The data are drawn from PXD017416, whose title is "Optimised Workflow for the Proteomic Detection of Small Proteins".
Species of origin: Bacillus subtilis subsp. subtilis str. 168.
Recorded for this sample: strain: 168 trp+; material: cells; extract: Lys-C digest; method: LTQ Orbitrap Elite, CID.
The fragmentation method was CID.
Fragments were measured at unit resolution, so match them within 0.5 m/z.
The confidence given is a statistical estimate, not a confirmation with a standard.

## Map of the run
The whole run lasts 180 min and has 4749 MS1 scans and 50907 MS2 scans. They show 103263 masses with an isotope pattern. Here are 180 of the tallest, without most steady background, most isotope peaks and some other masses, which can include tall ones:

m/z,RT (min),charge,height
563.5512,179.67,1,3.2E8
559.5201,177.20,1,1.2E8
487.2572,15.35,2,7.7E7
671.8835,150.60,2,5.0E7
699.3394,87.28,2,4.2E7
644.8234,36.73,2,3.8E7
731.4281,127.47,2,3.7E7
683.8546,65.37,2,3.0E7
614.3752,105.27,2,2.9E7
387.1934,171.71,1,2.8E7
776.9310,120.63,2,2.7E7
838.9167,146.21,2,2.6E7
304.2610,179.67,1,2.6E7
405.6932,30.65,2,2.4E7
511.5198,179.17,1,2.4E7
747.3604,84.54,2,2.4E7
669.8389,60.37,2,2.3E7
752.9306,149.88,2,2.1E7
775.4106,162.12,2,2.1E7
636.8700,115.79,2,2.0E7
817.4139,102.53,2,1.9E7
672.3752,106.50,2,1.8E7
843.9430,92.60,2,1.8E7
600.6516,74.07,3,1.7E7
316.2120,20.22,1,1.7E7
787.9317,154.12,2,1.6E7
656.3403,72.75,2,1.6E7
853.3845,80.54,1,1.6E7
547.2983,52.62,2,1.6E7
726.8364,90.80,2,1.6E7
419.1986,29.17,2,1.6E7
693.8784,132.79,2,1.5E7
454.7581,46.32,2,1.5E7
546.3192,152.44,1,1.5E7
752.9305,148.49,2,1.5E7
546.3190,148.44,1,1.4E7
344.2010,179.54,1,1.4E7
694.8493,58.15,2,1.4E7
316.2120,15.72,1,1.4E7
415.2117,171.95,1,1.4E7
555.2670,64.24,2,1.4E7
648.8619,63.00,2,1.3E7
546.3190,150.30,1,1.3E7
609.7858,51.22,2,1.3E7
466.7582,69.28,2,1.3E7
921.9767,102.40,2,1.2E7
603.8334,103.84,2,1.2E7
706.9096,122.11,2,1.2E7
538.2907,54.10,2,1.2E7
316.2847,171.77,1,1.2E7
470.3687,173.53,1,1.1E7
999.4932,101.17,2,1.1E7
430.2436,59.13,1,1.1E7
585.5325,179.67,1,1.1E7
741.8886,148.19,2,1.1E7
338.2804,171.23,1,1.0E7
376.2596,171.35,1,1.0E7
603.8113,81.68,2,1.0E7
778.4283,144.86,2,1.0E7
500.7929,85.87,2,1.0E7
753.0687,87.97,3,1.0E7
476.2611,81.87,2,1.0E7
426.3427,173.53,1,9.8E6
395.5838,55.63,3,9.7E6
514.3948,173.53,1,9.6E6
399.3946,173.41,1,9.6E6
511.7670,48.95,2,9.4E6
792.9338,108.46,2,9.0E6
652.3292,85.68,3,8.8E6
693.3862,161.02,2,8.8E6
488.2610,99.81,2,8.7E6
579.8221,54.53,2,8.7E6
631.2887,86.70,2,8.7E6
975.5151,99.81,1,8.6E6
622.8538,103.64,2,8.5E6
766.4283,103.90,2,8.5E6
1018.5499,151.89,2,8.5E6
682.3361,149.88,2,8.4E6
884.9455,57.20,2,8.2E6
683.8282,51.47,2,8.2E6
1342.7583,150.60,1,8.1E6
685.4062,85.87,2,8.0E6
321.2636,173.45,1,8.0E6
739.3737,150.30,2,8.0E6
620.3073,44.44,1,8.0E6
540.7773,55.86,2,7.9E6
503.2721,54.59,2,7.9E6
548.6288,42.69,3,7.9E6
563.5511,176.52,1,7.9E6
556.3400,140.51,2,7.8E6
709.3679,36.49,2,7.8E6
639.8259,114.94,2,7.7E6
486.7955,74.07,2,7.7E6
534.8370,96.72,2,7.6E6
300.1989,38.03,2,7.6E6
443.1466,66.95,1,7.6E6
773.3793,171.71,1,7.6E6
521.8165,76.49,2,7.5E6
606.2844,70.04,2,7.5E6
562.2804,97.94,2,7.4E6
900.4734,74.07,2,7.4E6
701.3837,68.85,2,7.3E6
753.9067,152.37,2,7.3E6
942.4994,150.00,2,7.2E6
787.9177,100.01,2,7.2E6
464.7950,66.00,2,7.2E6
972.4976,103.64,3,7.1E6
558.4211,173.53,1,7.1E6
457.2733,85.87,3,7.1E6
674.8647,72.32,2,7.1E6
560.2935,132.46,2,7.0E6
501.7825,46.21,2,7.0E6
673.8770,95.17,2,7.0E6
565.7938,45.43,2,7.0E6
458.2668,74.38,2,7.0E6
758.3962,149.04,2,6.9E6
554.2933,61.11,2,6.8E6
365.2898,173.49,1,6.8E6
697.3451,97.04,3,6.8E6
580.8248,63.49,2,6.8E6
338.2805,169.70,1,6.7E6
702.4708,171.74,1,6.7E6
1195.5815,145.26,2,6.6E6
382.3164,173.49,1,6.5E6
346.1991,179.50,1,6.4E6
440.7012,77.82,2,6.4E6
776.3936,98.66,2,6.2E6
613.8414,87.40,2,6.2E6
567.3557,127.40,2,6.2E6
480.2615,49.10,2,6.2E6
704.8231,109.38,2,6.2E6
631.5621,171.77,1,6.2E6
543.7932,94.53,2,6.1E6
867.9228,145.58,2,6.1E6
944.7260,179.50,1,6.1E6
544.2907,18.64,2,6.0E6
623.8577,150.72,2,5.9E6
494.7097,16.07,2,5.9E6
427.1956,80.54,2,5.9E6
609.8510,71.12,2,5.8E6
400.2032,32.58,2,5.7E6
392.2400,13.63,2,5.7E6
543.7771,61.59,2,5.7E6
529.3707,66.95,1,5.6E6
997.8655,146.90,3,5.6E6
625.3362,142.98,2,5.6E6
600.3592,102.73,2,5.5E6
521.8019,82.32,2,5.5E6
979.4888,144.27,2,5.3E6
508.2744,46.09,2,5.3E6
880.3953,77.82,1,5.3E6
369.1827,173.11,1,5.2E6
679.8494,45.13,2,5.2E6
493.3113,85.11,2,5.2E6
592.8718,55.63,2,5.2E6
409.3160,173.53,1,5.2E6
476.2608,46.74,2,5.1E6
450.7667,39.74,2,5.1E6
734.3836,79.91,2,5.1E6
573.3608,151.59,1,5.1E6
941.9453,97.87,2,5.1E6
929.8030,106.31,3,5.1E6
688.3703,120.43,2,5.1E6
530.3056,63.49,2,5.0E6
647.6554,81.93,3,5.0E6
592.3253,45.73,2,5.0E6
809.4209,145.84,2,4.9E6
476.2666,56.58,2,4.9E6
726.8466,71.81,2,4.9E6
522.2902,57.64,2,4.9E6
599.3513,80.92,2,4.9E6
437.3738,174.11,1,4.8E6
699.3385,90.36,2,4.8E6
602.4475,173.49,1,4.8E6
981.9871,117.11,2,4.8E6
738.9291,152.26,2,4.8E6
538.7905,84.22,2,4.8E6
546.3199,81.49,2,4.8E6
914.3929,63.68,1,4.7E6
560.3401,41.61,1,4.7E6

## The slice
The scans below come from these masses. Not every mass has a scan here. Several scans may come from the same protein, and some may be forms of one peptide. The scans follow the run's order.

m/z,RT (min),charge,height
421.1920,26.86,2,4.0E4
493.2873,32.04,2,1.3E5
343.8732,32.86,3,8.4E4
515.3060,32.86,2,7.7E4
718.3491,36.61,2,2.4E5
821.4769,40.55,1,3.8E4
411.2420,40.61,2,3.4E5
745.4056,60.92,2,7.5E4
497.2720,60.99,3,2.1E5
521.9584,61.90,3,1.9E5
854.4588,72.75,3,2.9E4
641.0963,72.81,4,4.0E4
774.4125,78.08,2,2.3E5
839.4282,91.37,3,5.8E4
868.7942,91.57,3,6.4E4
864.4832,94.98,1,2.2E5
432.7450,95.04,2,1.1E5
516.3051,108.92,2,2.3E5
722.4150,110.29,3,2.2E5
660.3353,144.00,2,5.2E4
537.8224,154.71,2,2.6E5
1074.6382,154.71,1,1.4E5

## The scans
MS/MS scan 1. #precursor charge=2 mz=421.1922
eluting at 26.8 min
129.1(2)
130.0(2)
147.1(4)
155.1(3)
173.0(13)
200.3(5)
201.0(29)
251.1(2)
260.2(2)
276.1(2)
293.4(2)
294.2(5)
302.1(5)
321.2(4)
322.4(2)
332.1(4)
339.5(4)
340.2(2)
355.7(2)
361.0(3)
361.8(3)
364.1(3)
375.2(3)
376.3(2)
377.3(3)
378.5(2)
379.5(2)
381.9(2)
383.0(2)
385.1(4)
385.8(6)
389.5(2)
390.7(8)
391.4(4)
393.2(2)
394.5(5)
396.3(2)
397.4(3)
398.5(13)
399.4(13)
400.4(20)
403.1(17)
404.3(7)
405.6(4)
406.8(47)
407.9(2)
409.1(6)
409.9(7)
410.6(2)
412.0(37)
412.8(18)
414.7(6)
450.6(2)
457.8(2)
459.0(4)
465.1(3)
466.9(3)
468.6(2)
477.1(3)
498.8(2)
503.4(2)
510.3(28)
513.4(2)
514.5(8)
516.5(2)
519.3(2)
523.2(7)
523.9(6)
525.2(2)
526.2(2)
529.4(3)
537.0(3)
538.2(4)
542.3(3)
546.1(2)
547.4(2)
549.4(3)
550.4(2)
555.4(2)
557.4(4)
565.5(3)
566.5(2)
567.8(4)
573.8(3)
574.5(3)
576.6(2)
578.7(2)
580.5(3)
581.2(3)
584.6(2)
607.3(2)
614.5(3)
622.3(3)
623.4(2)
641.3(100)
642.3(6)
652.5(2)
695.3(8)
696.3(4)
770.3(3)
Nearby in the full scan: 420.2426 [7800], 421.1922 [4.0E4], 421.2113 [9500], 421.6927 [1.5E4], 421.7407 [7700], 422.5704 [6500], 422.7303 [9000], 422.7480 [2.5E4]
Ranking: {"AEMSEFK": 0.90}
Annotated peaks: 147.1: y1 | 173.0: a2 | 201.0: b2 | 294.2: y2 | 332.1: b3 | 412.0: p-18^2 | 510.3: y4 | 641.3: y5 | 642.3: y5 13C | 695.3: b6 | 696.3: b6 13C | 770.3: y6

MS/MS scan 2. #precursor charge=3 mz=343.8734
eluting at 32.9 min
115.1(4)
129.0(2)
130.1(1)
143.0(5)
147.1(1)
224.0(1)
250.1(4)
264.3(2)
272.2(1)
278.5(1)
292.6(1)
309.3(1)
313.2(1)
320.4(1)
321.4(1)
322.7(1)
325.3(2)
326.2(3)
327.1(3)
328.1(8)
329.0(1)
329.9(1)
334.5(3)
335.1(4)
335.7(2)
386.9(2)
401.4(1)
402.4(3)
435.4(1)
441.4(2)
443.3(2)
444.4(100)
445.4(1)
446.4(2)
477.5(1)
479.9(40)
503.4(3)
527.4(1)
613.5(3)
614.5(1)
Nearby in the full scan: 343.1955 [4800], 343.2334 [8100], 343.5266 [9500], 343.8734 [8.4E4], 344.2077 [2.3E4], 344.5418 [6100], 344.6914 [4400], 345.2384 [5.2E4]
Ranking: {"AADRLGVSIK": 0.99}
Annotated peaks: 115.1: a2 | 143.0: b2 | 386.9: y7^2 | 444.4: y8^2 | 446.4: y4 | 479.9: y9^2 | 503.4: y5

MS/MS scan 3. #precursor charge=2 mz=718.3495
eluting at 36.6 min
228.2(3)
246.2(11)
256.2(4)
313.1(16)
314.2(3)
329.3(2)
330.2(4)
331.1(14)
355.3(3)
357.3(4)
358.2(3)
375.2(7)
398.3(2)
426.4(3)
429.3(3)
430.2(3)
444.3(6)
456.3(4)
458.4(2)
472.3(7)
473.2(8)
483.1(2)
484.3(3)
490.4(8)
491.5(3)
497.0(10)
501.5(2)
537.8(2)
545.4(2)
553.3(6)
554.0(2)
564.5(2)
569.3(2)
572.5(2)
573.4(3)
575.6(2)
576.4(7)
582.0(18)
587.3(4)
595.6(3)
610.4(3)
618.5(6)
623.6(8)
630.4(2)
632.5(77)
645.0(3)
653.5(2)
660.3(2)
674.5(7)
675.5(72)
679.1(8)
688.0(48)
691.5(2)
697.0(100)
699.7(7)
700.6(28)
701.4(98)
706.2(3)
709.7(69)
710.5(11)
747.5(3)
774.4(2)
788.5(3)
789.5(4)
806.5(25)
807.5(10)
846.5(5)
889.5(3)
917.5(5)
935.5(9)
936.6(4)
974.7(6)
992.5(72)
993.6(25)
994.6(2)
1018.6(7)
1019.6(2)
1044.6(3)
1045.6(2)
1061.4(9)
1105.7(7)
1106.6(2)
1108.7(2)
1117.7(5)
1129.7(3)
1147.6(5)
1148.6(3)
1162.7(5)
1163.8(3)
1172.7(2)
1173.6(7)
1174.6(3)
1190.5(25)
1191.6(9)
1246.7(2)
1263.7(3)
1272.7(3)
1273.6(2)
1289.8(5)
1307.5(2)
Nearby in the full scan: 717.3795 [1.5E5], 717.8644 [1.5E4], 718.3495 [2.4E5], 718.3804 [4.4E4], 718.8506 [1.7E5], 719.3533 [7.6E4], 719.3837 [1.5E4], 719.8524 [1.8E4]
Ranking: {"(+43.01)-ETGIGESTKDEVK": 0.90}
Annotated peaks: 228.2: y2-18 | 246.2: y2 | 256.2: b2-18 | 313.1: b3-18 | 331.1: b3 | 357.3: y3-18 | 375.2: y3 | 444.3: b4 | 472.3: y4-18 | 490.4: y4 | 491.5: y4 13C | 497.0: y9^2 | 582.0: y11^2 | 618.5: y5 | 623.6: y12-18^2 | 630.4: b6 | 632.5: y12^2 | 701.4: y6-18 | 709.7: p-18^2 | 788.5: y7-18 | 789.5: y7-17 | 806.5: y7 | 807.5: y7 13C | 917.5: y8-18 | 935.5: y8 | 936.6: y8 13C | 992.5: y9 | 993.6: y9 13C | 1061.4: b10 | 1173.6: b11-17 | 1174.6: b11-17 13C | 1190.5: b11 | 1191.6: b11 13C | 1246.7: y12-17 | 1263.7: y12 | 1289.8: b12

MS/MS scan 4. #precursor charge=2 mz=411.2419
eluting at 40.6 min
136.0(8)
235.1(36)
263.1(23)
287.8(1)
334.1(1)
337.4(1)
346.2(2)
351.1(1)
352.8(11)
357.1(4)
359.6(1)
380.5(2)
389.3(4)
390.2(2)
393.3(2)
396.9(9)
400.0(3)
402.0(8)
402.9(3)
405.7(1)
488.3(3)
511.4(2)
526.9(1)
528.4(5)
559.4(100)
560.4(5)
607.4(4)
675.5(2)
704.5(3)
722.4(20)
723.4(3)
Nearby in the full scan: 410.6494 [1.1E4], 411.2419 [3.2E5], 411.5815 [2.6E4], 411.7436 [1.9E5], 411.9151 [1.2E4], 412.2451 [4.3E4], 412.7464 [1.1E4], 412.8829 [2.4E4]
Ranking: {"VYAELVK": 0.99}
Annotated peaks: 136.0: imm. Y | 235.1: a2 | 263.1: b2 | 334.1: b3 | 352.8: y6-18^2 | 402.0: p-18^2 | 488.3: y4 | 559.4: y5 | 560.4: y5 13C | 704.5: y6-18 | 722.4: y6 | 723.4: y6 13C

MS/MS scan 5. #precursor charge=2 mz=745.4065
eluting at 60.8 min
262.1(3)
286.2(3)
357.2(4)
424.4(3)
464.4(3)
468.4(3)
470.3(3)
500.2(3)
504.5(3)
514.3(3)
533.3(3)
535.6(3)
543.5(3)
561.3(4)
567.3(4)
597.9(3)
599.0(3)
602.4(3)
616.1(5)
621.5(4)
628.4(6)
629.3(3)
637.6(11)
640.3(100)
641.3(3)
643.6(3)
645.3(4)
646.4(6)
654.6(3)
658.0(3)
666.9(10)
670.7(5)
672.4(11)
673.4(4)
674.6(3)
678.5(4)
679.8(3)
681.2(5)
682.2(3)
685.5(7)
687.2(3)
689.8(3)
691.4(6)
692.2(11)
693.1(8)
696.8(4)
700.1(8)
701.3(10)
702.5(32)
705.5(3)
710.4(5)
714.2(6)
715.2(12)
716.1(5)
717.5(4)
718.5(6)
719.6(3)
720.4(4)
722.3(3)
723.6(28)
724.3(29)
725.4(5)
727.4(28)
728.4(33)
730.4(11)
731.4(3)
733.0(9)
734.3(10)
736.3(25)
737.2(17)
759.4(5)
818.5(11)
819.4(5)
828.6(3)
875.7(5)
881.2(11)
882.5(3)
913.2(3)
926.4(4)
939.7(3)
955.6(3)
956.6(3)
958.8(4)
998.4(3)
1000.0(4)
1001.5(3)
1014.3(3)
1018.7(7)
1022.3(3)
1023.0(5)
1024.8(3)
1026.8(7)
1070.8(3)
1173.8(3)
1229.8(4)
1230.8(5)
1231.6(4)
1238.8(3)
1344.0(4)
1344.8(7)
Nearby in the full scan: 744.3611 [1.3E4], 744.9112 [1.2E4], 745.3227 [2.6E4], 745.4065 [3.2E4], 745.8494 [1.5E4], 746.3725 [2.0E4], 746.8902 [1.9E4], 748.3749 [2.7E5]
Ranking: {"SEAVREPSVAFGIK": 0.90}
Annotated peaks: 464.4: y4 | 637.6: y12^2 | 672.4: b6 | 673.4: b6 13C | 736.3: p-18^2 | 818.5: y8 | 819.4: y8 13C | 955.6: b9 | 956.6: b9 13C | 1230.8: b12 | 1231.6: b12 13C

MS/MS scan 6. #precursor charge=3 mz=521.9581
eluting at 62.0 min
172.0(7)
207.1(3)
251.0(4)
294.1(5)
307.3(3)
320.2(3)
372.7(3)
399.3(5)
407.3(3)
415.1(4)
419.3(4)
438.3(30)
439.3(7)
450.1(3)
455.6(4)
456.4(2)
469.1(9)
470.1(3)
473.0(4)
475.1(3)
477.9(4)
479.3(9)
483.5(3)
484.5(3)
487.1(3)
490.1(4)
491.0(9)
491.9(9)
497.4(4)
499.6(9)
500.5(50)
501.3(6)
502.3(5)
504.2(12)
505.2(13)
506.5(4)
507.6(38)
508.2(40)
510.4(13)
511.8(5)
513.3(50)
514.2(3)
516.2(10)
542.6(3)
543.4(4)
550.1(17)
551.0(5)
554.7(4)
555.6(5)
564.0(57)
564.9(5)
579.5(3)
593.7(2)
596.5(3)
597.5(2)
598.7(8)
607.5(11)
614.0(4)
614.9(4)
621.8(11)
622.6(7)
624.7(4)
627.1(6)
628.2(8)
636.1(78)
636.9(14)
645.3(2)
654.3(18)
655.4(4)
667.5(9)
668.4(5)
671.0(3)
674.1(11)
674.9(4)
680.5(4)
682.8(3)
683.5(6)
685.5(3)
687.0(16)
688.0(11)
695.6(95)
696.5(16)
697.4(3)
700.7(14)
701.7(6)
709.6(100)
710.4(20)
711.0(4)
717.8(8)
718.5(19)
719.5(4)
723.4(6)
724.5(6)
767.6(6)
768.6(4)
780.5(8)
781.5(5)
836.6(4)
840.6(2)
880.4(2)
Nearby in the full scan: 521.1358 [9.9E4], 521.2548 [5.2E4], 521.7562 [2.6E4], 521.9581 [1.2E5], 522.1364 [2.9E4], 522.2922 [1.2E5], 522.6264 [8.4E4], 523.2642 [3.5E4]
Ranking: {"(+43.01)-LSRRGALLSESGFK": 0.60, "anything else": 0.40}
Annotated peaks: 438.3: y4 | 439.3: y4 13C | 499.6: b9^2 | 505.2: y10^2 | 516.2: p-18^3 | 564.0: b10^2 | 607.5: b11^2 | 636.1: b12^2 | 654.3: y6 | 655.4: y6 13C | 667.5: b6-17 | 668.4: b6-17 13C | 709.6: b13^2

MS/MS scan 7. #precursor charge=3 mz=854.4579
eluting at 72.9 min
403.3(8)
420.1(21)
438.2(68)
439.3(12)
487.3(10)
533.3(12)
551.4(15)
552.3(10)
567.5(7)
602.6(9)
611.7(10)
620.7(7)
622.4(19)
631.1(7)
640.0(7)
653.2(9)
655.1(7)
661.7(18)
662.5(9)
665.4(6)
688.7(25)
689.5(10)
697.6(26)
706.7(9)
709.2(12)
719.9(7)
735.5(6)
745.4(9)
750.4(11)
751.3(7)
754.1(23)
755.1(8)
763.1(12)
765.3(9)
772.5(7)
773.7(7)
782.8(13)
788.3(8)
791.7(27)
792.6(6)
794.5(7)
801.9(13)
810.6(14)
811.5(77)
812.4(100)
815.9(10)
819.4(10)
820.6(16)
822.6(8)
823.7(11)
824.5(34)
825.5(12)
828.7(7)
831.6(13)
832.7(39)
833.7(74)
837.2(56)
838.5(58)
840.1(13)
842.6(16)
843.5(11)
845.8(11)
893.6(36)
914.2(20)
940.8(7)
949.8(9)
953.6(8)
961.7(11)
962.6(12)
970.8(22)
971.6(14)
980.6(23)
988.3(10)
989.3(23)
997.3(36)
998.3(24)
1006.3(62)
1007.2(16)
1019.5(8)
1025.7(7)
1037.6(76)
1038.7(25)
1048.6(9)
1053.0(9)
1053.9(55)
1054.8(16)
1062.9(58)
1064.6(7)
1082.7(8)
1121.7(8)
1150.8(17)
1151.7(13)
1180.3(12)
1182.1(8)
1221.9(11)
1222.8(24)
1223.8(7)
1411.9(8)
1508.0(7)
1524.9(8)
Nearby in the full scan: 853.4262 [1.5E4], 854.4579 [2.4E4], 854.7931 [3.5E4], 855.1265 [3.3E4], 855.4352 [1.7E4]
Ranking: {"QAILNREQQGTTAIGMNIAIPHGK": 0.99}
Annotated peaks: 438.2: y4 | 439.3: y4 13C | 551.4: y5 | 611.7: y12^2 | 620.7: b11^2 | 622.4: y6 | 697.6: b13-18^2 | 706.7: b13^2 | 735.5: y7 | 754.1: b14-18^2 | 763.1: b14^2 | 788.3: y22^3 | 791.7: b15^2 | 831.6: y8-18 | 914.2: b17^2 | 953.6: b8 | 961.7: b18-18^2 | 962.6: y9-18 | 970.8: b18^2 | 980.6: y9 | 997.3: b19-18^2 | 1006.3: b19^2 | 1037.6: y10 | 1038.7: y10 13C | 1053.9: b20-18^2 | 1062.9: b20^2 | 1064.6: b9-17 | 1121.7: b10-17 | 1150.8: y11 | 1151.7: y11 13C | 1411.9: b13 | 1524.9: b14

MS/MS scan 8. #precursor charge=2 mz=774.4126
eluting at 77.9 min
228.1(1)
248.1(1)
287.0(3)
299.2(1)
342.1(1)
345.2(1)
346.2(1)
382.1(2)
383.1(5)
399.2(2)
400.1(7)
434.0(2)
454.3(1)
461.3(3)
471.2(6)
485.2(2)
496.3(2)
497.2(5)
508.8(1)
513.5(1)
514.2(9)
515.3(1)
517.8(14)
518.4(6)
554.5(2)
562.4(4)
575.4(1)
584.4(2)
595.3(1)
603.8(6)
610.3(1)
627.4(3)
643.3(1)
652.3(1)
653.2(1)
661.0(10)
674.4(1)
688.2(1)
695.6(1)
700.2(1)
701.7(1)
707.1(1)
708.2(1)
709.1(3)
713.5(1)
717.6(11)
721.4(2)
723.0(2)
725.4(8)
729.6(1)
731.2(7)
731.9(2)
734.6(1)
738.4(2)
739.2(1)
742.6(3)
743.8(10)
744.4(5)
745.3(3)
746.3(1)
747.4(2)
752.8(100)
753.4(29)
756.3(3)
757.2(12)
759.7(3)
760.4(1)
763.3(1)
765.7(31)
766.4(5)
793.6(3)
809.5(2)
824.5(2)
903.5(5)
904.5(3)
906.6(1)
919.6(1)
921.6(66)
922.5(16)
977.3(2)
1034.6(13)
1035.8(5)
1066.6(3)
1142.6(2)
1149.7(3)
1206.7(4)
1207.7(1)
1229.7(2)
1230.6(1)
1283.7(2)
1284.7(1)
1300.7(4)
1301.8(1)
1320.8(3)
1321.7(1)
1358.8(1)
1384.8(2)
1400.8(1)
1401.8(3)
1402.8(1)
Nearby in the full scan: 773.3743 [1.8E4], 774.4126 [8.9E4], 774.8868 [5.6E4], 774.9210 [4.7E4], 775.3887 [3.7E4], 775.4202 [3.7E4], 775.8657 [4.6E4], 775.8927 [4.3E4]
Ranking: {"(+43.01)-ALNGDIPVYRSATK": 0.85, "anything else": 0.15}
Annotated peaks: 461.3: y8^2 | 496.3: b5-18 | 497.2: b5-17 | 514.2: b5 | 515.3: b5 13C | 517.8: y9^2 | 562.4: y5 | 603.8: y11^2 | 627.4: b6 | 661.0: y12^2 | 717.6: y13^2 | 725.4: y6 | 765.7: p-18^2 | 903.5: y8-18 | 921.6: y8 | 922.5: y8 13C | 1034.6: y9 | 1035.8: y9 13C | 1149.7: y10 | 1206.7: y11 | 1207.7: y11 13C | 1300.7: b12 | 1301.8: b12 13C | 1320.8: y12 | 1321.7: y12 13C | 1401.8: b13 | 1402.8: b13 13C

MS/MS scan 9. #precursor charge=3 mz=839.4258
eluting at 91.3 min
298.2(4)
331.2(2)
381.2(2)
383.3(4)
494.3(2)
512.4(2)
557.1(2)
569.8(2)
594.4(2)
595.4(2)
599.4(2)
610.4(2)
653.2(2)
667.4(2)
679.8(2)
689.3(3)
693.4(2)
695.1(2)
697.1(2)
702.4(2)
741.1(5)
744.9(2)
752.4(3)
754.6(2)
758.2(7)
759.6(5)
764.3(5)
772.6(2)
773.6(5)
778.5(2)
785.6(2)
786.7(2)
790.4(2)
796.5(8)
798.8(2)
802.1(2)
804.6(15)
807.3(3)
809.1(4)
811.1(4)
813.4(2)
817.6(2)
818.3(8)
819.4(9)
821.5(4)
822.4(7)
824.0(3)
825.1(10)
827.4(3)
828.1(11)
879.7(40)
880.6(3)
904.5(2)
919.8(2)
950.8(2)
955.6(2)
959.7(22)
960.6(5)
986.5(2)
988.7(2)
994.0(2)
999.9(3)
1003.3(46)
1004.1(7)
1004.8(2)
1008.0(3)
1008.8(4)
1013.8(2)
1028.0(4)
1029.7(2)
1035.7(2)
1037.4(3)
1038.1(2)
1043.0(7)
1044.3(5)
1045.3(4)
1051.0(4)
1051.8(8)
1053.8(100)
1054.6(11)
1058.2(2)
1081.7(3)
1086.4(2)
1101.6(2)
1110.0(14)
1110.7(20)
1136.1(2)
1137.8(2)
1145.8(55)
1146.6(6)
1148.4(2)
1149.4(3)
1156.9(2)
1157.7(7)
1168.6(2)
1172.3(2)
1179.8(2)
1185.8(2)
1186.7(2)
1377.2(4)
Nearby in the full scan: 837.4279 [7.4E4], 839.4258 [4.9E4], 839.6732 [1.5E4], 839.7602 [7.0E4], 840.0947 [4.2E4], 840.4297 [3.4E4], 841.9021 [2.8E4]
Ranking: {"LLAITSC(+57.02)PNGIAHTYMAAENLQK": 0.99}
Annotated peaks: 298.2: b3 | 494.3: b5-18 | 702.4: y6 | 759.6: b7 | 879.7: y16^2 | 904.5: y8 | 959.7: y17^2 | 1003.3: y18^2 | 1008.0: b19^2 | 1053.8: y19^2 | 1110.0: y20^2 | 1145.8: y21^2

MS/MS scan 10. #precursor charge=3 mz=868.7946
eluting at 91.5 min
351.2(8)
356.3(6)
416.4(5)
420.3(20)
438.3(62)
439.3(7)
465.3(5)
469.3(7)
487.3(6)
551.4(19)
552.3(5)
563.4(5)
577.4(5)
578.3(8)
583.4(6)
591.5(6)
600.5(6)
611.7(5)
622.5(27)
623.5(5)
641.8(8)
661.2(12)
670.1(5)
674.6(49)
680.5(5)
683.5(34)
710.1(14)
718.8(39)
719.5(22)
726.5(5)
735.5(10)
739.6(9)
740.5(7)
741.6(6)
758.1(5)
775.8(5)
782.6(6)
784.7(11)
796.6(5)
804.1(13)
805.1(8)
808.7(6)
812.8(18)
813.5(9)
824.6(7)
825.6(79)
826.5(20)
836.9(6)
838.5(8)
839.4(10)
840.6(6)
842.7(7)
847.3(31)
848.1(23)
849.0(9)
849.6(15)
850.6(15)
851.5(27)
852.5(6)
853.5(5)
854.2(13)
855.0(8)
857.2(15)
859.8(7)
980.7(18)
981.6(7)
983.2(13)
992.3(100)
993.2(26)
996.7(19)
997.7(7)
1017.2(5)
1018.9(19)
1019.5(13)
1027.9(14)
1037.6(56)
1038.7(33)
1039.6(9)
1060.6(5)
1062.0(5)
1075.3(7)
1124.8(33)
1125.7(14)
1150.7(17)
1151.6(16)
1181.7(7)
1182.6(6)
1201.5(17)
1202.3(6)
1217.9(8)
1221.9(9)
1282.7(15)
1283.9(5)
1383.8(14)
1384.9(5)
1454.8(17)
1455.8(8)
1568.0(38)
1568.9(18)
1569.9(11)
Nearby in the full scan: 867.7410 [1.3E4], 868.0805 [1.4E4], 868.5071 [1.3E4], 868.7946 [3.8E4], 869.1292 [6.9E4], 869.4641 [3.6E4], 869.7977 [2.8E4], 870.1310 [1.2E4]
Compared with scan 7, this peptide measures about 43.01 Da heavier. Shared peaks include that scan's y4, y5, y6, y7, y9, y10, y11 and y12^2. Moved by the same mass, divided by the ion's charge: that scan's b8 to 996.7, b11^2 to 641.8, b13 to 1454.8, b14 to 1568.0, b14^2 to 784.7.
Ranking: {"(+43.01)-QAILNREQQGTTAIGMNIAIPHGK": 0.90}
Annotated peaks: 356.3: b3 | 420.3: y4-18 | 438.3: y4 | 439.3: y4 13C | 469.3: b4 | 551.4: y5 | 552.3: y5 13C | 583.4: b5 | 591.5: b10^2 | 611.7: y12^2 | 622.5: y6 | 623.5: y6 13C | 641.8: b11^2 | 683.5: b12-18^2 | 735.5: y7 | 739.6: b6 | 784.7: b14^2 | 804.1: b15-18^2 | 849.6: y8 | 850.6: b7-18 | 851.5: b7-17 | 852.5: b7-17 13C | 980.7: y9 | 981.6: y9 13C | 983.2: b18-18^2 | 992.3: b18^2 | 996.7: b8 | 997.7: b8 13C | 1018.9: b19-18^2 | 1027.9: b19^2 | 1037.6: y10 | 1038.7: y10 13C | 1124.8: b9 | 1125.7: b9 13C | 1150.7: y11 | 1201.5: b22^2 | 1221.9: y12 | 1282.7: b11 | 1283.9: b11 13C | 1383.8: b12 | 1384.9: b12 13C | 1454.8: b13 | 1455.8: b13 13C | 1568.0: b14 | 1568.9: b14 13C

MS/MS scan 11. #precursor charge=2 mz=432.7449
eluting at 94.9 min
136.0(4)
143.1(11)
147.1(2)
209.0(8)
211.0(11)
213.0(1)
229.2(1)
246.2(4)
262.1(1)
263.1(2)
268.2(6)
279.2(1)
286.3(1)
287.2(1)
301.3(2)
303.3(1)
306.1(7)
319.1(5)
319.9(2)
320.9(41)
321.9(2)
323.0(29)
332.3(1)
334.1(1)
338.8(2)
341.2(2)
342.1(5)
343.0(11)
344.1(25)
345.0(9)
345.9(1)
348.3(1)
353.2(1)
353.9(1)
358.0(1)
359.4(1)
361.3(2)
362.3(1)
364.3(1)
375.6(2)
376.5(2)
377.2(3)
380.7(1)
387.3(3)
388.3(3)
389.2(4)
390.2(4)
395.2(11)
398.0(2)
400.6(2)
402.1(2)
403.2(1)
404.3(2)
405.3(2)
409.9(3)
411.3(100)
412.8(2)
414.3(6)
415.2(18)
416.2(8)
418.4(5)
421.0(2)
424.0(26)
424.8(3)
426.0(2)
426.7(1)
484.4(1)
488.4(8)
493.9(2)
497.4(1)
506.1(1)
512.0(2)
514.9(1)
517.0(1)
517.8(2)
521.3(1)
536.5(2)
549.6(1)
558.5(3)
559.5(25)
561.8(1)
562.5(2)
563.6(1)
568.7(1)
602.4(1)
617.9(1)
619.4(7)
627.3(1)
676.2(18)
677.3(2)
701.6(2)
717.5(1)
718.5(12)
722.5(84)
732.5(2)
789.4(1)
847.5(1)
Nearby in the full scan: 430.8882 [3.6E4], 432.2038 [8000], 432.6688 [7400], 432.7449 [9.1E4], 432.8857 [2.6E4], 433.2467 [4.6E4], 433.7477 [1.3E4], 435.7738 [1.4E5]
Compared with scan 4, the neutral mass is about 43.01 Da heavier. The peaks in common include scan 4's y4, y5 and y6. Moved by the same mass: scan 4's b2 to 306.1, b3 to 377.2.
Ranking: {"(+43.01)-VYAELVK": 0.90}
Annotated peaks: 143.1: b1 | 147.1: y1 | 246.2: y2 | 306.1: b2 | 377.2: b3 | 424.0: p-18^2 | 488.4: y4 | 559.5: y5 | 619.4: b5 | 718.5: b6 | 722.5: y6

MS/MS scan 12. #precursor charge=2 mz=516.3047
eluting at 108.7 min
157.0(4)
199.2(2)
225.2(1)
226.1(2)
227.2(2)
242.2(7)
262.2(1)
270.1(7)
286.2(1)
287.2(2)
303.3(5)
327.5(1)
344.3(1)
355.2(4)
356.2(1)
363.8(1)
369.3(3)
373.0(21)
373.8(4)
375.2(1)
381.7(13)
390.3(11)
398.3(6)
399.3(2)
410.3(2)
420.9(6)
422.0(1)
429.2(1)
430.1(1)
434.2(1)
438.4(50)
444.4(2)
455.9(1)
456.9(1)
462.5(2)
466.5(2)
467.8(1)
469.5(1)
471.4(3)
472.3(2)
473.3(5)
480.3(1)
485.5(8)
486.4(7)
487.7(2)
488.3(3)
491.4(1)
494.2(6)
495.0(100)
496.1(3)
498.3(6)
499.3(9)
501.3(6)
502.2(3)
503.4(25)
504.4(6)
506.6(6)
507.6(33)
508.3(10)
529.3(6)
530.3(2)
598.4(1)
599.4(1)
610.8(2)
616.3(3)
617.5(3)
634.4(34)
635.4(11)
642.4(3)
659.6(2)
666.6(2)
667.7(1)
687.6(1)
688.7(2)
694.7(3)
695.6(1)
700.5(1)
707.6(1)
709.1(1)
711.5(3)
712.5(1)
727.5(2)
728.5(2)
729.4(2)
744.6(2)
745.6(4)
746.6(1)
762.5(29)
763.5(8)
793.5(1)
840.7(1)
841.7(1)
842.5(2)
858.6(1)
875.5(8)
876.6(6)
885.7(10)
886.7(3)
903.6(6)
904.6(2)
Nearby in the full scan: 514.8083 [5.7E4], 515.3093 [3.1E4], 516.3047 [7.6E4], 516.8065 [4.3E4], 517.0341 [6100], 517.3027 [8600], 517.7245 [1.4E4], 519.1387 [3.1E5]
Ranking: {"(+43.01)-ILQMLSRK": 0.90}
Annotated peaks: 157.0: b1 | 242.2: a2 | 303.3: y2 | 373.0: y6-18^2 | 381.7: y6^2 | 390.3: y3 | 398.3: b3 | 399.3: b3 13C | 438.4: y7^2 | 501.3: a4 | 503.4: y4 | 504.4: y4 13C | 507.6: p-18^2 | 529.3: b4 | 530.3: b4 13C | 616.3: y5-18 | 634.4: y5 | 635.4: y5 13C | 642.4: b5 | 711.5: b6-18 | 762.5: y6 | 763.5: y6 13C | 875.5: y7 | 885.7: b7 | 886.7: b7 13C

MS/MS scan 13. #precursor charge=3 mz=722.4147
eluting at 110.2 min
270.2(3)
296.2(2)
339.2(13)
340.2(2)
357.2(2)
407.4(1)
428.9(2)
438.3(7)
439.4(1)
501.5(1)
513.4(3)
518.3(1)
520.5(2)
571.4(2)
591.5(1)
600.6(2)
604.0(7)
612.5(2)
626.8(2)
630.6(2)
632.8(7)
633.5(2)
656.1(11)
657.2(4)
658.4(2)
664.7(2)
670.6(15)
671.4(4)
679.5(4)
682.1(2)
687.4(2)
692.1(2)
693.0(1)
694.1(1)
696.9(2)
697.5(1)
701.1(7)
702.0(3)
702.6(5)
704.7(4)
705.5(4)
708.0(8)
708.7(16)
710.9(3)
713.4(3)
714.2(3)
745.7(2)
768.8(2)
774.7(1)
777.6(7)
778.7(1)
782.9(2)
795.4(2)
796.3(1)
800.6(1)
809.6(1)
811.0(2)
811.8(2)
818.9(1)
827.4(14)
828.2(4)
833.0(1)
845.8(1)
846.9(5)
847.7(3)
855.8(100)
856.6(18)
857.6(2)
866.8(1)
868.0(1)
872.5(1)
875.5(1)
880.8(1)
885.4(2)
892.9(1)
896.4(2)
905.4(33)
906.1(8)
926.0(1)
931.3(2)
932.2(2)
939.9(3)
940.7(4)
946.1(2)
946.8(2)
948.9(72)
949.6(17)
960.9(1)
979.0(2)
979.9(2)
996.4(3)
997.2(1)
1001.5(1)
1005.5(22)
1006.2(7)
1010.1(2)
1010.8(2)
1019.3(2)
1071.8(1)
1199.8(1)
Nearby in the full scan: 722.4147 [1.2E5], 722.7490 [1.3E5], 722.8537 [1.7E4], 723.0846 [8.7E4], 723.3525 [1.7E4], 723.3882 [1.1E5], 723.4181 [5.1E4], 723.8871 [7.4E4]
Ranking: {"(+43.01)-LLSVGVQDGIRKPEELIQK": 0.85, "anything else": 0.15}
Annotated peaks: 270.2: b2 | 339.2: b3-18 | 357.2: b3 | 438.3: b4-18 | 439.4: b4-18 13C | 656.1: y11^2 | 670.6: y18^3 | 713.4: y12^2 | 777.6: y13^2 | 827.4: y14^2 or a8 | 855.8: y15^2 | 905.4: y16^2 | 948.9: y17^2 | 1005.5: y18^2

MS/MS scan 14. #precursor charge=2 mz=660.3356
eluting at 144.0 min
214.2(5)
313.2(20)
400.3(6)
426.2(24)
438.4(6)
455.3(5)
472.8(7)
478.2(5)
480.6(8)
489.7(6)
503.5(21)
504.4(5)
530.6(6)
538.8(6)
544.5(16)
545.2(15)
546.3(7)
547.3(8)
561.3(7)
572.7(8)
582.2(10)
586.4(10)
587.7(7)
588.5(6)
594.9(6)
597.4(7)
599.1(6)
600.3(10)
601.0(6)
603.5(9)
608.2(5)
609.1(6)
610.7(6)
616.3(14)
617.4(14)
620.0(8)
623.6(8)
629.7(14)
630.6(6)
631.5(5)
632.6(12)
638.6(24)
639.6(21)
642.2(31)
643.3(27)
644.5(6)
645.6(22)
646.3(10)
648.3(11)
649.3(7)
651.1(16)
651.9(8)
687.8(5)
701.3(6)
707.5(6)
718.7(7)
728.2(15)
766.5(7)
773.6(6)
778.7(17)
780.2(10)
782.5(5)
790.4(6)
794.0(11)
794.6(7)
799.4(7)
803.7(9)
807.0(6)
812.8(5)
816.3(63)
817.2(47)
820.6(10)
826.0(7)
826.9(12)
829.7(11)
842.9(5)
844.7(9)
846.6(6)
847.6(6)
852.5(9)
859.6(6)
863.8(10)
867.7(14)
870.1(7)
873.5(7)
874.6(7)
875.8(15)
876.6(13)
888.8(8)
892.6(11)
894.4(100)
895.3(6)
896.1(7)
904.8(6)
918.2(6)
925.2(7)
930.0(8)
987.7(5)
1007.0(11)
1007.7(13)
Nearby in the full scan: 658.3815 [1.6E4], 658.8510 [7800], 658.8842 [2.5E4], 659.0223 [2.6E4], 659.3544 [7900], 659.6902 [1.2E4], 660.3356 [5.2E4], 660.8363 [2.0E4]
Ranking: {"(+43.01)-GLVIPDDSFWK": 0.85, "anything else": 0.15}
Annotated peaks: 214.2: b2 | 313.2: b3 | 426.2: b4 | 894.4: y7 | 895.3: y7 13C | 1007.7: y8

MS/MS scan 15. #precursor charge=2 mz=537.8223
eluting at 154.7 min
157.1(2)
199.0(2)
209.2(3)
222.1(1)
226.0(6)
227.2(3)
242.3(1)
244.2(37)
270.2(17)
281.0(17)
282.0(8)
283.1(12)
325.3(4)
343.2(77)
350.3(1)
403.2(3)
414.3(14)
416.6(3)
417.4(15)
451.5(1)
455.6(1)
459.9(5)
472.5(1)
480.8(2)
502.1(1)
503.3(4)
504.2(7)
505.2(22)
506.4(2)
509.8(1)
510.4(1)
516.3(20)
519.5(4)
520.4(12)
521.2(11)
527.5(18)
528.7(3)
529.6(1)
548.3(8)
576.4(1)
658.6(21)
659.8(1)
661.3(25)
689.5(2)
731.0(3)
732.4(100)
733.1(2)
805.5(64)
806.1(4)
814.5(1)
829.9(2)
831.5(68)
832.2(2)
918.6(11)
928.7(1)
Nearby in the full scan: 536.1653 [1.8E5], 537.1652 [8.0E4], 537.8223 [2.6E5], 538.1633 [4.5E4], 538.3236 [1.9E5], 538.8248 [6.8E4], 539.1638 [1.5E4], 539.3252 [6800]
Ranking: {"(+43.01)-LIFMIAVPK": 0.90}
Annotated peaks: 157.1: b1 | 244.2: y2 | 270.2: b2 | 325.3: y3-18 | 343.2: y3 | 403.2: y7^2 | 414.3: y4 | 417.4: b3 | 459.9: y8^2 | 520.4: a4 | 527.5: y5 | 548.3: b4 | 658.6: y6 | 661.3: b5 | 732.4: b6 | 805.5: y7 | 831.5: b7 | 918.6: y8

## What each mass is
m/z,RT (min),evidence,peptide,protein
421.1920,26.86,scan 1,AEMSEFK,manP
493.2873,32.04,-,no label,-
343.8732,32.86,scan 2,AADRLGVSIK,manP
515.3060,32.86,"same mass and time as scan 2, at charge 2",AADRLGVSIK,manP
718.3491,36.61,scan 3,(+43.01)-ETGIGESTKDEVK,treP
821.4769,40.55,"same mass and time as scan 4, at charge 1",VYAELVK,treP
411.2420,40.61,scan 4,VYAELVK,treP
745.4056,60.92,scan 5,SEAVREPSVAFGIK,manP
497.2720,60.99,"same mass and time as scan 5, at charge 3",SEAVREPSVAFGIK,manP
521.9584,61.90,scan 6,(+43.01)-LSRRGALLSESGFK (uncertain),"manP, if the peptide is right"
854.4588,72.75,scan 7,QAILNREQQGTTAIGMNIAIPHGK,manP
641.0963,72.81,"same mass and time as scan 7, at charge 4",QAILNREQQGTTAIGMNIAIPHGK,manP
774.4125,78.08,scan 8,(+43.01)-ALNGDIPVYRSATK,manP
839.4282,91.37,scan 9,LLAITSC(+57.02)PNGIAHTYMAAENLQK,manP
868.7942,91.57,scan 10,(+43.01)-QAILNREQQGTTAIGMNIAIPHGK,manP
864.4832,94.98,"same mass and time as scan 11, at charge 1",(+43.01)-VYAELVK,treP
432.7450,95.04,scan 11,(+43.01)-VYAELVK,treP
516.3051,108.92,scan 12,(+43.01)-ILQMLSRK,manP
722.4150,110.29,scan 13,(+43.01)-LLSVGVQDGIRKPEELIQK,manP
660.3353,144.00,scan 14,(+43.01)-GLVIPDDSFWK,manP
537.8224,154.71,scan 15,(+43.01)-LIFMIAVPK,manP
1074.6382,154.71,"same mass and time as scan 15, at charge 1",(+43.01)-LIFMIAVPK,manP

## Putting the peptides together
- Scans 1, 2, 5, 7, 8, 9, 10, 12, 13, 14 and 15: 10 peptides of PTS system mannose-specific EIIBCA component (manP, O31645). These scans cover residues 3-35, 77-109, 159-169, 494-500, 545-582, 598-606 and 616-623 of its 650 residues. Scan 6 may belong here too.
- Scans 3, 4 and 11: 2 peptides of PTS system trehalose-specific EIIBC component (treP, P39794). These scans cover residues 74-93 of its 470 residues.